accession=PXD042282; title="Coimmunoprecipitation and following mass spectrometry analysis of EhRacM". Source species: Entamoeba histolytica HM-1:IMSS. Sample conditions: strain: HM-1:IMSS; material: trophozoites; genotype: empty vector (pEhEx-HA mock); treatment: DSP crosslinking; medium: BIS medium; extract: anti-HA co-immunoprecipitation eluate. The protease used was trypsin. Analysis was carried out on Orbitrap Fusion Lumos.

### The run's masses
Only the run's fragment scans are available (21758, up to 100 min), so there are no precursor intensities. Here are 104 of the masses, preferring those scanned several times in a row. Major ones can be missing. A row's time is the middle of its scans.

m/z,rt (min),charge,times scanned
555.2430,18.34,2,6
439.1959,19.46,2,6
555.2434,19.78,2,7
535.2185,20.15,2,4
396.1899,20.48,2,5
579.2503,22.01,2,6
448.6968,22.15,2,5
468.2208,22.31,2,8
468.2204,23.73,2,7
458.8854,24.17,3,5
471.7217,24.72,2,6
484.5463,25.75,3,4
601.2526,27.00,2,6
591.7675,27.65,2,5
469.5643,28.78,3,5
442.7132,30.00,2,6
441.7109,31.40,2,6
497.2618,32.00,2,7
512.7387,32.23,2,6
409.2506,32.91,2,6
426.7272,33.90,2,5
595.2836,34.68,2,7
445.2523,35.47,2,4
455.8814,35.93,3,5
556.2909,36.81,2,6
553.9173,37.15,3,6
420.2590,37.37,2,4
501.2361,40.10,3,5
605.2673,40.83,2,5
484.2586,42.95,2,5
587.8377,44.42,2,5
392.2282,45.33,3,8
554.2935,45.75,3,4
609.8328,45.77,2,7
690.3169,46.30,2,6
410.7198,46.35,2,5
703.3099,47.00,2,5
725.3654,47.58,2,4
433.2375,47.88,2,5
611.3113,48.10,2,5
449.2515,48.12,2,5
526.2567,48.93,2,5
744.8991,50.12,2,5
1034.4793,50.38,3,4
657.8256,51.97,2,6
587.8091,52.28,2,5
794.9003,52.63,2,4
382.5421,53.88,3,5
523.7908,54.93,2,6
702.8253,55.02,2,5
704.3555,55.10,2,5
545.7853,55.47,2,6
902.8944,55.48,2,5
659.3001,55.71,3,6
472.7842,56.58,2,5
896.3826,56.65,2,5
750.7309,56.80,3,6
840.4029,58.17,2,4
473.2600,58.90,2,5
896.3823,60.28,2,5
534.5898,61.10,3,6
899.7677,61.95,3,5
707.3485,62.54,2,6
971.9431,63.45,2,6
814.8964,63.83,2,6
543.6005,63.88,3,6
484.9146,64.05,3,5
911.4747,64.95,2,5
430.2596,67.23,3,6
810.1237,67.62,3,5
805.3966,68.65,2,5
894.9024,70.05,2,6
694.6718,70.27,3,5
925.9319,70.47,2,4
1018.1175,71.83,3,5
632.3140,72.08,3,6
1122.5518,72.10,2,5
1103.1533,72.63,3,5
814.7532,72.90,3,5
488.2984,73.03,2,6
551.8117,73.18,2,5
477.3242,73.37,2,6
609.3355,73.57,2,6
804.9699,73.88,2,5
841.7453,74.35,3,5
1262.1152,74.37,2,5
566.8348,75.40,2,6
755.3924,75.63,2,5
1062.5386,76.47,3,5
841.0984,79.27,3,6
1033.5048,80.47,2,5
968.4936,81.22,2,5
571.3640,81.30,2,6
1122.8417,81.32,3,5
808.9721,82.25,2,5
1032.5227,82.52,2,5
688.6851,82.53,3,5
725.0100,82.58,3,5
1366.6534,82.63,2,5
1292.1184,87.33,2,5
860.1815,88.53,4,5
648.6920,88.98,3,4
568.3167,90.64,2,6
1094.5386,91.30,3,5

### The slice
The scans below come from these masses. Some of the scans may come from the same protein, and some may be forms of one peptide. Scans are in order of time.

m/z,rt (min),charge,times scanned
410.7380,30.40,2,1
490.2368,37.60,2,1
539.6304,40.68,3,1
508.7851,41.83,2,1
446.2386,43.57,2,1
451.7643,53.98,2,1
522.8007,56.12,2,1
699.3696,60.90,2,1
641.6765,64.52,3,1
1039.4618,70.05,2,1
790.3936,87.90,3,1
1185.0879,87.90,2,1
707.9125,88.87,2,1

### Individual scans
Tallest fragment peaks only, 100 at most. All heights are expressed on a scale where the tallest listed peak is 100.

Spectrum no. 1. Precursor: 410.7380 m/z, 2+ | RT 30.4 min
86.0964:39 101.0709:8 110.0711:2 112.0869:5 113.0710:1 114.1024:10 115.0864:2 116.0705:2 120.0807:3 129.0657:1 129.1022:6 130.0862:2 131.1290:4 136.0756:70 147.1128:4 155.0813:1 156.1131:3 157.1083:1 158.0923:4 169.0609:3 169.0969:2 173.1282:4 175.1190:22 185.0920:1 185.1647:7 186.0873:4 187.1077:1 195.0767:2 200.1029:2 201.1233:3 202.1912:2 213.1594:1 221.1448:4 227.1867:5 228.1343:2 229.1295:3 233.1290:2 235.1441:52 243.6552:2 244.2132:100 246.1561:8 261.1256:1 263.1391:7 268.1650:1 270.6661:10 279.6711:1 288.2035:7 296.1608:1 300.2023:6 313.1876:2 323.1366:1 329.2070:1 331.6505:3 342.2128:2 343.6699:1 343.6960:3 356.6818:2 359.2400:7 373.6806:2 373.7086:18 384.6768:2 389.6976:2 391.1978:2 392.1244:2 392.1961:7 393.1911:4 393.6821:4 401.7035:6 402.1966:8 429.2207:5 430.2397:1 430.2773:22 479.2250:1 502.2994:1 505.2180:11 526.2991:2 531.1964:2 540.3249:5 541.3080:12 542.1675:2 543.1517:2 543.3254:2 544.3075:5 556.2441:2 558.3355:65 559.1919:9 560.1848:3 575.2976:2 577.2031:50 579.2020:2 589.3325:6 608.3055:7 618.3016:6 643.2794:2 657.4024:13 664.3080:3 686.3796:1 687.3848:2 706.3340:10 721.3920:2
Proposed peptides:
  YVQAIAR - firm, 99%
From: Histidine acid phosphatase family protein (EHI_039860, C4MA90)
Annotated peaks:
86.0964: imm(L/I)
101.0709: imm(Q)
112.0869: imm(R-NH3)
136.0756: imm(Y)
157.1083: y1-H2O
158.0923: y1-NH3
175.1190: y1
200.1029: int QA
228.1343: int VQ
229.1295: y2-NH3
235.1441: a2
246.1561: y2
263.1391: b2
279.6711: y5^2
313.1876: int QAI
329.2070: y6^2
342.2128: y3-NH3
359.2400: y3
391.1978: b3
430.2773: y4
541.3080: y5-NH3
558.3355: y5
657.4024: y6

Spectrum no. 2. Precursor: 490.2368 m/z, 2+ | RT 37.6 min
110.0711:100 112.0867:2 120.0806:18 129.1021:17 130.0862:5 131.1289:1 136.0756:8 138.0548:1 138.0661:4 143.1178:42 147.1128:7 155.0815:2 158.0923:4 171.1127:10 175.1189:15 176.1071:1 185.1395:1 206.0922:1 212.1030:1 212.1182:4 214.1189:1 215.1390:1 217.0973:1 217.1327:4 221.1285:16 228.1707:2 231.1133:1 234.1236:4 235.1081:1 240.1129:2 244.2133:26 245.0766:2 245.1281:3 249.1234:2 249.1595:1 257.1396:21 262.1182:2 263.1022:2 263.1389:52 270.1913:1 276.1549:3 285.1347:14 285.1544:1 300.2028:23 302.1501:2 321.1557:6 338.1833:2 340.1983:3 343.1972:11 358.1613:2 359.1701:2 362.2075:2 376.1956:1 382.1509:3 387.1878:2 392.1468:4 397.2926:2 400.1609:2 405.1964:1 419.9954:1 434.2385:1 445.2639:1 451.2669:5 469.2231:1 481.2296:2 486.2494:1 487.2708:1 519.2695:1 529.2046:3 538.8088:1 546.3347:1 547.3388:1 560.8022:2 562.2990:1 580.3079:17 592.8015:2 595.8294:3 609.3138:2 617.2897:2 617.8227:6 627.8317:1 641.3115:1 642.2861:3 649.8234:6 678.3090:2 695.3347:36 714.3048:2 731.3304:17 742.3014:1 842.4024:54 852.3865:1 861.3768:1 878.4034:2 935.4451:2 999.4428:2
Proposed peptides:
  HFDEIYR - firm, 99%
From: Histidine acid phosphatase family protein (EHI_039860, C4MA90)
Annotated peaks:
110.0711: imm(H)
112.0867: imm(R-NH3)
120.0806: imm(F)
136.0756: imm(Y)
158.0923: y1-NH3
175.1189: y1
235.1081: int FD-CO
245.0766: int DE
257.1396: a2
263.1022: int FD
285.1347: b2
321.1557: y2-NH3
338.1833: y2
358.1613: int DEI
382.1509: b3-H2O
392.1468: int FDE
400.1609: b3
434.2385: y3-NH3
451.2669: y3
481.2296: prec-H2O^2
529.2046: b4
562.2990: y4-H2O
580.3079: y4
642.2861: b5
678.3090: y5-NH3
695.3347: y5
842.4024: y6

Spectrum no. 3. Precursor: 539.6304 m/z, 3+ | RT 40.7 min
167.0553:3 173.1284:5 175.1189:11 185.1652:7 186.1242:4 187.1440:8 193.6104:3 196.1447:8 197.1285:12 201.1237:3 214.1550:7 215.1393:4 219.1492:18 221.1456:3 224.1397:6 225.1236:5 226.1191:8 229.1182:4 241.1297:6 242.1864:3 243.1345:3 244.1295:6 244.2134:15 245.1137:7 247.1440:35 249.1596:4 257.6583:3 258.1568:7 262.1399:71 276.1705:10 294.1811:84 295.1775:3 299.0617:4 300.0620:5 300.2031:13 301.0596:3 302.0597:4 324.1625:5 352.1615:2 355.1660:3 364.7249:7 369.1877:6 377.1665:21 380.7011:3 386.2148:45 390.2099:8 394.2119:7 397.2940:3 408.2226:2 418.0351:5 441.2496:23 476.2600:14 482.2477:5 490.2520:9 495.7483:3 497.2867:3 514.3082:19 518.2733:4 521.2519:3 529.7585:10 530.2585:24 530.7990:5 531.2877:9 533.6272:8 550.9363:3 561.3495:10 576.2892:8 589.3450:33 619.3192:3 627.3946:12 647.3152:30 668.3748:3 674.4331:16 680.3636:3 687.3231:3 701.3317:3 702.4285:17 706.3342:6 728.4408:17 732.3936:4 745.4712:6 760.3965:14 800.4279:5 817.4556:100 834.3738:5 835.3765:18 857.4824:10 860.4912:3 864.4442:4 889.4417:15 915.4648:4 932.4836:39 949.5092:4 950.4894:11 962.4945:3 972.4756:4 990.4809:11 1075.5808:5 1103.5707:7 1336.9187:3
Proposed peptides:
  TRPYEIETLKPNR - firm, 99%
From: Histidine acid phosphatase family protein (EHI_039860, C4MA90)
Annotated peaks:
175.1189: y1
193.6104: y3^2
241.1297: b2-NH3
257.6583: y4^2
258.1568: b2
324.1625: b5^2
364.7249: y6^2
369.1877: y3-NH3
380.7011: b6^2
386.2148: y3
495.7483: b8^2
497.2867: y4-NH3
514.3082: y4
518.2733: b4
533.6272: prec-H2O^3
619.3192: a5
627.3946: y5
647.3152: b5
680.3636: y11^2
728.4408: y6
760.3965: b6
857.4824: y7
889.4417: b7
962.4945: a8
972.4756: b8-H2O
990.4809: b8
1075.5808: a9
1103.5707: b9
Likely interfering peptide: RGYVIIDDK, charge 2, m/z 539.80; its peaks: y2 262.1399, y3 377.1665, b4 476.2600, y4 490.2520, b5 589.3450, b6 702.4285, b7 817.4556, b8 932.4836

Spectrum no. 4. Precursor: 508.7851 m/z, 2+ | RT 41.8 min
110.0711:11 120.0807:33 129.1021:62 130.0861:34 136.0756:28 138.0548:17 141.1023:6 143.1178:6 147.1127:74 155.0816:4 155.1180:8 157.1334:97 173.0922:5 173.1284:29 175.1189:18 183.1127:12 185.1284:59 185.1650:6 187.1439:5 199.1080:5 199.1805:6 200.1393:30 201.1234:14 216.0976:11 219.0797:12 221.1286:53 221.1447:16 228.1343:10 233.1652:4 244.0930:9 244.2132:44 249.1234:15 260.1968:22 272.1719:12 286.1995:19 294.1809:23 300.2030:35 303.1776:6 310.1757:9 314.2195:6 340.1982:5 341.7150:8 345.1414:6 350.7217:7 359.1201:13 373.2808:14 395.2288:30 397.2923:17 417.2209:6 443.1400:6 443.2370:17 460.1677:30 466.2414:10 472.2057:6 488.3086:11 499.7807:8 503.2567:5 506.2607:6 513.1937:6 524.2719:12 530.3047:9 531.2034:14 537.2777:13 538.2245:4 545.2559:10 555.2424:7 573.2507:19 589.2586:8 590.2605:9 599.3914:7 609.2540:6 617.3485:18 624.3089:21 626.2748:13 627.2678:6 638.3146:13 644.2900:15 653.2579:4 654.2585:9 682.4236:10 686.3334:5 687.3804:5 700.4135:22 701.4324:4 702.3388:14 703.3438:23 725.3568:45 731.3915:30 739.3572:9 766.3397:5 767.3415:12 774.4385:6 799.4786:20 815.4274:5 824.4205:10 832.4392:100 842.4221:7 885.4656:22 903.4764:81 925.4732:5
Proposed peptides:
  IATNEDIIK - firm, 99%
From: Histidine acid phosphatase family protein (EHI_039860, C4MA90)
Annotated peaks:
129.1021: y1-H2O
130.0861: y1-NH3
147.1127: y1
157.1334: a2
185.1284: b2
260.1968: y2
345.1414: int TNE
359.1201: int NED
373.2808: y3
443.2370: y8-H2O^2
460.1677: int TNED
472.2057: int NEDI
488.3086: y4
499.7807: prec-H2O^2
617.3485: y5
626.2748: b6-H2O
627.2678: b6-NH3
644.2900: b6
731.3915: y6
739.3572: b7-H2O
832.4392: y7
885.4656: y8-H2O
903.4764: y8

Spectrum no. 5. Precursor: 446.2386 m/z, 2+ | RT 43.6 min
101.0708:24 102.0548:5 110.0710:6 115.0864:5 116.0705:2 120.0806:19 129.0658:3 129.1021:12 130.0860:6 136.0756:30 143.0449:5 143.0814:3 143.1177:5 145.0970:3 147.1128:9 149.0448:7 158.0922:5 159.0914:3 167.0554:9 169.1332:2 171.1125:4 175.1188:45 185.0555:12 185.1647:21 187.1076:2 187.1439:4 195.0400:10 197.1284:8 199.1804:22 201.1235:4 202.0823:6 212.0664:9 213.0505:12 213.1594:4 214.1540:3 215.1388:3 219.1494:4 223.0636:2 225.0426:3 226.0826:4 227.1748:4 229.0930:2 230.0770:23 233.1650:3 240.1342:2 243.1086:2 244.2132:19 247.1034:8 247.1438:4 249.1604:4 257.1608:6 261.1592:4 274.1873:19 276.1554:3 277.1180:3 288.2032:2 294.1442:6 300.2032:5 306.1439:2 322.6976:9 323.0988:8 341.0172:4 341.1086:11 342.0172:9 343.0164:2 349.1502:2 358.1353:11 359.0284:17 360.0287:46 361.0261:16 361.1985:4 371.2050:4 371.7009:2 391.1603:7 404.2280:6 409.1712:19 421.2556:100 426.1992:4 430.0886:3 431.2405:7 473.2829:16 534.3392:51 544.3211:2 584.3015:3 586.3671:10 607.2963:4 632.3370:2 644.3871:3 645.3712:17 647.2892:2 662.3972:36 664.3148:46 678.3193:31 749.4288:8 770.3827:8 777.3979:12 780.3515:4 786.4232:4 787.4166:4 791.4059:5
Proposed peptides:
  DNQIFVR - firm, 99%
From: Histidine acid phosphatase family protein (EHI_039860, C4MA90)
Annotated peaks:
101.0708: imm(Q)
120.0806: imm(F)
158.0922: y1-NH3
175.1188: y1
202.0823: a2
212.0664: b2-H2O
213.0505: b2-NH3
230.0770: b2
257.1608: y2-NH3
274.1873: y2
341.1086: b3-NH3
358.1353: b3
404.2280: y3-NH3
421.2556: y3
534.3392: y4
645.3712: y5-NH3
662.3972: y5

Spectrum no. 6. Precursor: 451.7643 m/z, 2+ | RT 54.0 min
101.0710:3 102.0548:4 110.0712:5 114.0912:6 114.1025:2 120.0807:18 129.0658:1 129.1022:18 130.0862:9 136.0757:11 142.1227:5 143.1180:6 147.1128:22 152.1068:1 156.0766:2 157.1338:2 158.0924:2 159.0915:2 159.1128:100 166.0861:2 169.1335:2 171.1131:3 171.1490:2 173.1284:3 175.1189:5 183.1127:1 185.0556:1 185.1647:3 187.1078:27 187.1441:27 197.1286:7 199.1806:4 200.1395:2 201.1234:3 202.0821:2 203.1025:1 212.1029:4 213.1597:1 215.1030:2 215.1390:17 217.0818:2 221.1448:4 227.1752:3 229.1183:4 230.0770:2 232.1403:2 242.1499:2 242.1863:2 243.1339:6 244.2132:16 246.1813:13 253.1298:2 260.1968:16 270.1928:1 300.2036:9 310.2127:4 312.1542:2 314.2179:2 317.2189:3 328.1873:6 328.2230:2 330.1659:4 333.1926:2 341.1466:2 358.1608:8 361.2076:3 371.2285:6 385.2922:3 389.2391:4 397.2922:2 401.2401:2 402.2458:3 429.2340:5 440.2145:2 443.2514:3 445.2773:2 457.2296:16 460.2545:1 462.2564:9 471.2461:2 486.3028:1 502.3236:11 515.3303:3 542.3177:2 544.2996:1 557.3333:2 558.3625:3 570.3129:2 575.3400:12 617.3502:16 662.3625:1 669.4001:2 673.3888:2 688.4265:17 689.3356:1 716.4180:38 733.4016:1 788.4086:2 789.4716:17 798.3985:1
Proposed peptides:
  SVVDIEIK - firm, 99%
From: Histidine acid phosphatase family protein (EHI_039860, C4MA90)
Annotated peaks:
102.0548: imm(E)
129.1022: y1-H2O
130.0862: y1-NH3
147.1128: y1
159.1128: a2
187.1078: b2
242.1863: y2-H2O
260.1968: y2
328.1873: int VDI
358.1608: int DIE
371.2285: y3-H2O
389.2391: y3
443.2514: prec-NH3^2
457.2296: int VDIE
471.2461: int DIEI
502.3236: y4
617.3502: y5
716.4180: y6
Likely interfering peptide: ITILTDVK, charge 2, m/z 451.78; its peaks: b2 215.1390, y2 246.1813, b3 328.2230, y3 361.2076, y4 462.2564, y5 575.3400, y6 688.4265, y7 789.4716

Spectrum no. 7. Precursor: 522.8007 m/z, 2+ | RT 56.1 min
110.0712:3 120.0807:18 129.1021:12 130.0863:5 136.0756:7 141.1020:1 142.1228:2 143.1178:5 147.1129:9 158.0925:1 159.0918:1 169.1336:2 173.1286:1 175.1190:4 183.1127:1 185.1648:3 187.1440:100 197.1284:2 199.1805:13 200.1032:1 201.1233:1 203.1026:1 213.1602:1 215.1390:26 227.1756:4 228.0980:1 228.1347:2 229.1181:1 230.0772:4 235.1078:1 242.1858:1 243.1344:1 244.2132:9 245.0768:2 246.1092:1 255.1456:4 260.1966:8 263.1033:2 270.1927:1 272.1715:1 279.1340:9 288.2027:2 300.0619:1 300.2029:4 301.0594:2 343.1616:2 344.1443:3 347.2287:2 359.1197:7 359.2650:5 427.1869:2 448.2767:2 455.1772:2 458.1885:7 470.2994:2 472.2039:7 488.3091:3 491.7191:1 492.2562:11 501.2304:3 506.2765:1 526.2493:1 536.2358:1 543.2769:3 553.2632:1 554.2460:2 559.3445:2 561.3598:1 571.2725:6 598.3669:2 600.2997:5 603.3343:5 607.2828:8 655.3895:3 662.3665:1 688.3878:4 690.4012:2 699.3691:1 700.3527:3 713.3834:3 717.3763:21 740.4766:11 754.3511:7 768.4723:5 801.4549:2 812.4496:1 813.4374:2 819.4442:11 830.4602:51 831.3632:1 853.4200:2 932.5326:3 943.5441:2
Proposed peptides:
  TLLNDEVLK - firm, 99%
From: Histidine acid phosphatase family protein (EHI_039860, C4MA90)
Annotated peaks:
129.1021: y1-H2O
130.0863: y1-NH3
147.1129: y1
185.1648: int VL-CO
187.1440: a2
197.1284: b2-H2O
199.1805: int LL-CO
201.1233: int EV-CO
213.1602: int VL
215.1390: b2
227.1756: int LL
228.1347: int LN
229.1181: int EV
230.0772: int ND
242.1858: y2-H2O
245.0768: int DE
260.1966: y2
343.1616: int LND
344.1443: int DEV
359.1197: int NDE
359.2650: y3
458.1885: int NDEV
470.2994: y4-H2O
472.2039: int LNDE
488.3091: y4
603.3343: y5
699.3691: y6-H2O
700.3527: y6-NH3
717.3763: y6
812.4496: y7-H2O
813.4374: y7-NH3
830.4602: y7
943.5441: y8

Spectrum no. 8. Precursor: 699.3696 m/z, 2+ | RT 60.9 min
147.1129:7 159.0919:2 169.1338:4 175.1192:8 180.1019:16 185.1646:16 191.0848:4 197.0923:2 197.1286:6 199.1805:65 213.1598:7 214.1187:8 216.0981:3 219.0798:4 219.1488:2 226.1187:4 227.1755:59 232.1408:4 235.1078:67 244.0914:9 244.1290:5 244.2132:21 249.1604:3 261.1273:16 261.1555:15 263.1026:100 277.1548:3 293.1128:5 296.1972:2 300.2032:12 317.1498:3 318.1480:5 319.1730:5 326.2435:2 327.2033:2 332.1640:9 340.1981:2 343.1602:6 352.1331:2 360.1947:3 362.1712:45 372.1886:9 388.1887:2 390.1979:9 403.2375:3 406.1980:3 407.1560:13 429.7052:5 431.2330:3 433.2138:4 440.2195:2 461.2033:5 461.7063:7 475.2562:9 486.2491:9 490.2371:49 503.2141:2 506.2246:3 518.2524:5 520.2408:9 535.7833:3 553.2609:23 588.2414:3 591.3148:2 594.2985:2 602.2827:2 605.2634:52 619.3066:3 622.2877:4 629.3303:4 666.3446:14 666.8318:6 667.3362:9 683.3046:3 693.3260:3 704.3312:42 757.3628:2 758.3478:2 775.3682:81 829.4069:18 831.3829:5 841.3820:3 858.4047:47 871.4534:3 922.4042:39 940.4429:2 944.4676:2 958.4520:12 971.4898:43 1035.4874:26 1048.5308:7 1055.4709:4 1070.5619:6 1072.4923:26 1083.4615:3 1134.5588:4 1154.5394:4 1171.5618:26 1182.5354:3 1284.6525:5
Proposed peptides:
  ILVNEYLYENK - firm, 99%
From: Histidine acid phosphatase family protein (EHI_039860, C4MA90)
Annotated peaks:
147.1129: y1
199.1805: a2
227.1755: b2
244.1290: y2-NH3
261.1555: y2
326.2435: b3
327.2033: int LVN
343.1602: int VNE
372.1886: y3-H2O
390.1979: y3
406.1980: y6-H2O^2
407.1560: int NEY
440.2195: int YLY
506.2246: int VNEY
520.2408: int NEYL
553.2609: y4
666.3446: y5
829.4069: y6
940.4429: y7-H2O
958.4520: y7
1055.4709: y8-NH3
1072.4923: y8
1154.5394: y9-NH3
1171.5618: y9
1284.6525: y10
Likely interfering peptide: DFVLM(ox)AVDGNSGR, charge 2, m/z 698.83; its peaks: y1 175.1192, y2 232.1408, b2 263.1026, y3 319.1730, b3 362.1712, y4 433.2138, b4 475.2562, y5 490.2371, y6 605.2634, b5 622.2877, b6 693.3260, y7 704.3312, y8 775.3682, y9 922.4042, y10 1035.4874, y11 1134.5588

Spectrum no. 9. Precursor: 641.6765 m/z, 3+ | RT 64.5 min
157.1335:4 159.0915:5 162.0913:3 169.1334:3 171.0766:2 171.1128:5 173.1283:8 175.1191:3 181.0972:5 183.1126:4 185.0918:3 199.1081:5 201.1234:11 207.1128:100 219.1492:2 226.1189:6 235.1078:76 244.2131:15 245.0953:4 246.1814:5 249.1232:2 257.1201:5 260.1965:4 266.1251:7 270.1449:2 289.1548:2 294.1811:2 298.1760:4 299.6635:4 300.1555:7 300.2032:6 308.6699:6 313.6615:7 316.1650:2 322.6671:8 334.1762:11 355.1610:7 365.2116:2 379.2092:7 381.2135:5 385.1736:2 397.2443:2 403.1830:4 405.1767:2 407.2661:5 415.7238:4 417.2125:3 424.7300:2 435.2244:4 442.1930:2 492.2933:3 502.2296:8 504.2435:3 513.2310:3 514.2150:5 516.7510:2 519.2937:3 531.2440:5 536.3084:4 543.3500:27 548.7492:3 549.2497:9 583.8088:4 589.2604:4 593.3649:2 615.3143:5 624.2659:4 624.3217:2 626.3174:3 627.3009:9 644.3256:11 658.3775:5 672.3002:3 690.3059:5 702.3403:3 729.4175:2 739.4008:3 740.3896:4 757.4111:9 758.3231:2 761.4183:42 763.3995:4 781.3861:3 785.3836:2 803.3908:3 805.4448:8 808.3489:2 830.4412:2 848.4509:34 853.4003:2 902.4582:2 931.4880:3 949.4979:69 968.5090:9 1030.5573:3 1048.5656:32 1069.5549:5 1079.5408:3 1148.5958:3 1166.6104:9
Proposed peptides:
  QHHQLLPTYFDPSIVK - firm, 99%
From: Histidine acid phosphatase family protein (EHI_039860, C4MA90)
Annotated peaks:
246.1814: y2
257.1201: b4-H2O^2
266.1251: b2
298.1760: int PSI
313.6615: b5-H2O^2
322.6671: b5^2
379.2092: b6^2
385.1736: b3-H2O
397.2443: int PSIV
403.1830: b3
492.2933: int HQLL
513.2310: b4-H2O
514.2150: b4-NH3
531.2440: b4
543.3500: y5
583.8088: y10^2
624.2659: int PTYFD
624.3217: b10-H2O^2
626.3174: b5-H2O
627.3009: b5-NH3
644.3256: b5
658.3775: y6
729.4175: a6
739.4008: b6-H2O
740.3896: b6-NH3
757.4111: b6
805.4448: y7
968.5090: y8
1069.5549: y9
1148.5958: y10-H2O
1166.6104: y10
Likely interfering peptide: SFVTSPQEFIK, charge 2, m/z 641.84; its peaks: b2 235.1078, y2 260.1965, b3 334.1762, y3 407.2661, b4 435.2244, y4 536.3084, y6 761.4183, y7 848.4509, y8 949.4979, y9 1048.5656

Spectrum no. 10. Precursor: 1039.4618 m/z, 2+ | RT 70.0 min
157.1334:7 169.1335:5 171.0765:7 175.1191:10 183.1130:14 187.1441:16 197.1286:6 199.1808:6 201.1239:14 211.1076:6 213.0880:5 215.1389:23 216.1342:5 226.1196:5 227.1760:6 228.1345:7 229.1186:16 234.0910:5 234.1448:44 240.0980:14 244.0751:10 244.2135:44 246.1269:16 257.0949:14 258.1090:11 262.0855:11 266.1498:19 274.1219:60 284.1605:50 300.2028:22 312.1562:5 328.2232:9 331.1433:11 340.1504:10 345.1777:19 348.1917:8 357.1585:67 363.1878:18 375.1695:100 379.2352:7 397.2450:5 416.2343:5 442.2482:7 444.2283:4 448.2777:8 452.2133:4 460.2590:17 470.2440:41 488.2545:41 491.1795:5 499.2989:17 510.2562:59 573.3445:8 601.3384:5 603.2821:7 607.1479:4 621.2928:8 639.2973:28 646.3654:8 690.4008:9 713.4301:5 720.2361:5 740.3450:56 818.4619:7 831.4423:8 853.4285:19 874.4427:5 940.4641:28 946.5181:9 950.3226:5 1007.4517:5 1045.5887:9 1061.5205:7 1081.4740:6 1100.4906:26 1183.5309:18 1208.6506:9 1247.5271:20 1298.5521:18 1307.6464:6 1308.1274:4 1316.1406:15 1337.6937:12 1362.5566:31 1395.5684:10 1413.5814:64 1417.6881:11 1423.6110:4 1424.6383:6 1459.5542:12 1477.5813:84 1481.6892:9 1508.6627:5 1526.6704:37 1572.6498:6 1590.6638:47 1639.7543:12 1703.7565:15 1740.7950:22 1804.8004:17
Proposed peptides:
  LC(cam)TLIDDM(ox)C(cam)SLTEFESK - firm, 99%
From: Histidine acid phosphatase family protein (EHI_039860, C4MA90)
Annotated peaks:
183.1130: int SL-H2O
187.1441: int TL-CO
197.1286: int TL-H2O
199.1808: int LI-CO
201.1239: int SL
215.1389: int TL
216.1342: y2-H2O
227.1760: int LI
229.1186: int ID
234.0910: int C(cam)T-CO
234.1448: y2
244.0751: int C(cam)T-H2O
246.1269: a2
262.0855: int C(cam)T
274.1219: b2
328.2232: int TLI
345.1777: y3-H2O
357.1585: b3-H2O
363.1878: y3
375.1695: b3
460.2590: a4
470.2440: b4-H2O
488.2545: b4
491.1795: int IDDM(ox)
510.2562: y4
573.3445: a5
601.3384: b5
621.2928: y5-H2O
639.2973: y5
740.3450: y6
853.4285: y7
940.4641: y8
1100.4906: y9
1183.5309: y10-CH4SO
1247.5271: y10
1298.5521: y11-CH4SO
1362.5566: y11
1413.5814: y12-CH4SO
1477.5813: y12
1526.6704: y13-CH4SO
1572.6498: y13-H2O
1590.6638: y13
1639.7543: y14-CH4SO
1703.7565: y14
1740.7950: y15-CH4SO
1804.8004: y15

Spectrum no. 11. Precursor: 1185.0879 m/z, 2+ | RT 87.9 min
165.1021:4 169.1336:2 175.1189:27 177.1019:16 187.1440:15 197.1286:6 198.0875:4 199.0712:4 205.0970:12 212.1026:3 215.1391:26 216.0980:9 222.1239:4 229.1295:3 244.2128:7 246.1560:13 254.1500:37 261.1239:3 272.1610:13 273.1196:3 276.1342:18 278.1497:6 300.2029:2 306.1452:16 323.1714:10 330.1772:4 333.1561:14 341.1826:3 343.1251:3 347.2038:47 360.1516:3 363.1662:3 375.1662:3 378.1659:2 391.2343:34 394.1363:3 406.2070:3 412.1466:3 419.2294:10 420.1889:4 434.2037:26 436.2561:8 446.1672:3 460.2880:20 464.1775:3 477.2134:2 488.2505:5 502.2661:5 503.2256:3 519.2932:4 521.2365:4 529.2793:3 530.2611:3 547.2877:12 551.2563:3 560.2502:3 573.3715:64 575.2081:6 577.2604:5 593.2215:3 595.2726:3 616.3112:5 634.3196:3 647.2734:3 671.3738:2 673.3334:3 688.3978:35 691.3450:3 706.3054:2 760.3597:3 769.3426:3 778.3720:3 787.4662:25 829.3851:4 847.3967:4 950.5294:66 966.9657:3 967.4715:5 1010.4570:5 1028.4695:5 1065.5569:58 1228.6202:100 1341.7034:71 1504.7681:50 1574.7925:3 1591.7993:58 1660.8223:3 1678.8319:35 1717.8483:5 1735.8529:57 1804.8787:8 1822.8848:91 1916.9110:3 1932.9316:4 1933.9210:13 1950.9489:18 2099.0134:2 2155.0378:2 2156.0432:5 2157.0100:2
Proposed peptides:
  ITGFQSGSSYLYDYVDLITAR - firm, 99%
From: Histidine acid phosphatase family protein (EHI_039860, C4MA90)
Annotated peaks:
175.1189: y1
177.1019: int GF-CO
187.1440: a2
197.1286: b2-H2O
198.0875: int QS-H2O
205.0970: int GF
215.1391: b2
216.0980: int QS
229.1295: y2-NH3
246.1560: y2
254.1500: b3-H2O
272.1610: b3
273.1196: int QSG
276.1342: int FQ
306.1452: int TGF
330.1772: y3-NH3
333.1561: int GFQ
347.2038: y3
360.1516: int QSGS
363.1662: int FQS
378.1659: int DYV
391.2343: a4
419.2294: b4
420.1889: int GFQS
434.2037: int TGFQ
460.2880: y4
519.2932: a5
529.2793: b5-H2O
530.2611: b5-NH3
547.2877: b5
573.3715: y5
616.3112: b6-H2O
634.3196: b6
671.3738: y6-NH3
673.3334: b7-H2O
688.3978: y6
691.3450: b7
760.3597: b8-H2O
778.3720: b8
787.4662: y7
847.3967: b9-H2O
950.5294: y8
966.9657: y17-H2O^2
967.4715: y17-NH3^2
1010.4570: b10-H2O
1028.4695: b10
1065.5569: y9
1228.6202: y10
1341.7034: y11
1504.7681: y12
1591.7993: y13
1660.8223: y14-H2O
1678.8319: y14
1717.8483: y15-H2O
1735.8529: y15
1804.8787: y16-H2O
1822.8848: y16
1932.9316: y17-H2O
1933.9210: y17-NH3
1950.9489: y17
2155.0378: y19
2156.0432: y19 isotope

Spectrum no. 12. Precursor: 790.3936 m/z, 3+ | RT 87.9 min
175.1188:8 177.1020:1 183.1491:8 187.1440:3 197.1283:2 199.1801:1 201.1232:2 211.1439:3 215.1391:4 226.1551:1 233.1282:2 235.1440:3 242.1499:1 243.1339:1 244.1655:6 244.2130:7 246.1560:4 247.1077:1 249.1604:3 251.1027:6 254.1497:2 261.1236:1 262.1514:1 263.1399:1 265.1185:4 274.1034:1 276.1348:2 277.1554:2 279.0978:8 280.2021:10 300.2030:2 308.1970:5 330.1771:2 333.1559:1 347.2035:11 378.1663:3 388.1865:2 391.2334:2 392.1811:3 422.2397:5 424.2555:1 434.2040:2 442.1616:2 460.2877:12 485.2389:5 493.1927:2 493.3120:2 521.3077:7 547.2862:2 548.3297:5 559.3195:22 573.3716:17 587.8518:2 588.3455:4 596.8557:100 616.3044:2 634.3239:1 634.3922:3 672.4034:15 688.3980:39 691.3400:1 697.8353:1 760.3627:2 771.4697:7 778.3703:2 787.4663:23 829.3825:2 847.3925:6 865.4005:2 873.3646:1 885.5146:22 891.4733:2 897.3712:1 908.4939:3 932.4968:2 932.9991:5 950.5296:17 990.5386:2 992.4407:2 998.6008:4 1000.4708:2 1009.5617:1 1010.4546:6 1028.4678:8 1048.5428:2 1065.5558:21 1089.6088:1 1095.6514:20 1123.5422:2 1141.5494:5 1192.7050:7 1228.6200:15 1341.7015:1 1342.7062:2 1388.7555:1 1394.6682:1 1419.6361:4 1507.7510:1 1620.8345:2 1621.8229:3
The same neutral mass as scan 11, in a different charge state and at about the same time. Shared peaks include scan 11's y4, y5, y6, y7, y8, y9, y10 and y11.
Proposed peptides:
  ITGFQSGSSYLYDYVDLITAR - firm, 99%
From: Histidine acid phosphatase family protein (EHI_039860, C4MA90)
Annotated peaks:
175.1188: y1
187.1440: a2
197.1283: b2-H2O
215.1391: b2
244.1655: a3
246.1560: y2
254.1497: b3-H2O
330.1771: y3-NH3
333.1559: int GFQ
347.2035: y3
378.1663: int DYV
392.1811: int LYD
434.2040: int TGFQ
442.1616: int YDY
460.2877: y4
493.1927: int DYVD
547.2862: b5
573.3716: y5
616.3044: b6-H2O
634.3239: b6
688.3980: y6
691.3400: b7
760.3627: b8-H2O
778.3703: b8
787.4663: y7
847.3925: b9-H2O
865.4005: b9
950.5296: y8
1000.4708: a10
1010.4546: b10-H2O
1028.4678: b10
1065.5558: y9
1123.5422: b11-H2O
1141.5494: b11
1228.6200: y10
1341.7015: y11
1342.7062: y11 isotope
1419.6361: b13

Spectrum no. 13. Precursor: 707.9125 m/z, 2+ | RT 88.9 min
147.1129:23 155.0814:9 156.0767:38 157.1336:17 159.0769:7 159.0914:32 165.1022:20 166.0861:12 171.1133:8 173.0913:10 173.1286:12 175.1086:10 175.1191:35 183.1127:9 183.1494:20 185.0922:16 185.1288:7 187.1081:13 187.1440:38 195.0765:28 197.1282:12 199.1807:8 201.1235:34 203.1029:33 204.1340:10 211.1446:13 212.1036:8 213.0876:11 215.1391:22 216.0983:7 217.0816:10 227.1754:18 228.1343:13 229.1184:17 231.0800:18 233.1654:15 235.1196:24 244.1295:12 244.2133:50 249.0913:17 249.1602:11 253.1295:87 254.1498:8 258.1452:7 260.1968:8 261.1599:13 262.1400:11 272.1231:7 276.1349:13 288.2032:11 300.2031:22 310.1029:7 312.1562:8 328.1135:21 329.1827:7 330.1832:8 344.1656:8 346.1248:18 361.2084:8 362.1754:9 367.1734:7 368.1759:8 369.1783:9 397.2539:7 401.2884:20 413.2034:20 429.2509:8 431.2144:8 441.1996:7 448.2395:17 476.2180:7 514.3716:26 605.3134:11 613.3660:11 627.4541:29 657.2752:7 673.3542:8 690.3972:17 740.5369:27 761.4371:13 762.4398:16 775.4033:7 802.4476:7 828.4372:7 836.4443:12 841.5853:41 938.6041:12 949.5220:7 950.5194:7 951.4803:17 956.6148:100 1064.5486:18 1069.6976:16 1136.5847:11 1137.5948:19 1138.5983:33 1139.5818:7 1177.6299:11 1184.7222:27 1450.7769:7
Proposed peptides:
  ETDIDTLLIILR - firm, 99%
From: Uncharacterized protein (EHI_086560, C4M8Z2)
Annotated peaks:
175.1191: y1
203.1029: a2
213.0876: b2-H2O
288.2032: y2
328.1135: b3-H2O
346.1248: b3
401.2884: y3
441.1996: b4-H2O
514.3716: y4
627.4541: y5
657.2752: b6-H2O
740.5369: y6
841.5853: y7
938.6041: y8-H2O
956.6148: y8
1069.6976: y9
1184.7222: y10

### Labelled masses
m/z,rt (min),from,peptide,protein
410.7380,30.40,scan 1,YVQAIAR,Histidine acid phosphatase family protein (C4MA90)
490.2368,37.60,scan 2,HFDEIYR,Histidine acid phosphatase family protein (C4MA90)
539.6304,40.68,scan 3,TRPYEIETLKPNR,Histidine acid phosphatase family protein (C4MA90)
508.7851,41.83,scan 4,IATNEDIIK,Histidine acid phosphatase family protein (C4MA90)
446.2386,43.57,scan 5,DNQIFVR,Histidine acid phosphatase family protein (C4MA90)
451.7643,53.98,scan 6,SVVDIEIK,Histidine acid phosphatase family protein (C4MA90)
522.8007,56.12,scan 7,TLLNDEVLK,Histidine acid phosphatase family protein (C4MA90)
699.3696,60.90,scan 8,ILVNEYLYENK,Histidine acid phosphatase family protein (C4MA90)
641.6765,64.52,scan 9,QHHQLLPTYFDPSIVK,Histidine acid phosphatase family protein (C4MA90)
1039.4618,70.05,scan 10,LC(cam)TLIDDM(ox)C(cam)SLTEFESK,Histidine acid phosphatase family protein (C4MA90)
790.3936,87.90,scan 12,ITGFQSGSSYLYDYVDLITAR,Histidine acid phosphatase family protein (C4MA90)
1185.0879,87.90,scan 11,ITGFQSGSSYLYDYVDLITAR,Histidine acid phosphatase family protein (C4MA90)
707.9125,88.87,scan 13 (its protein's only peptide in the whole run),ETDIDTLLIILR,Uncharacterized protein (C4M8Z2) (rests on one peptide)

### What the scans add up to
- Scans 1, 2, 3, 4, 5, 6, 7, 8, 9, 10, 11 and 12: 11 peptides of Histidine acid phosphatase family protein (EHI_039860, C4MA90). These scans cover residues 34-40, 122-144, 172-192, 205-213, 230-250, 272-282, 354-369 and 373-389 of its 420 residues.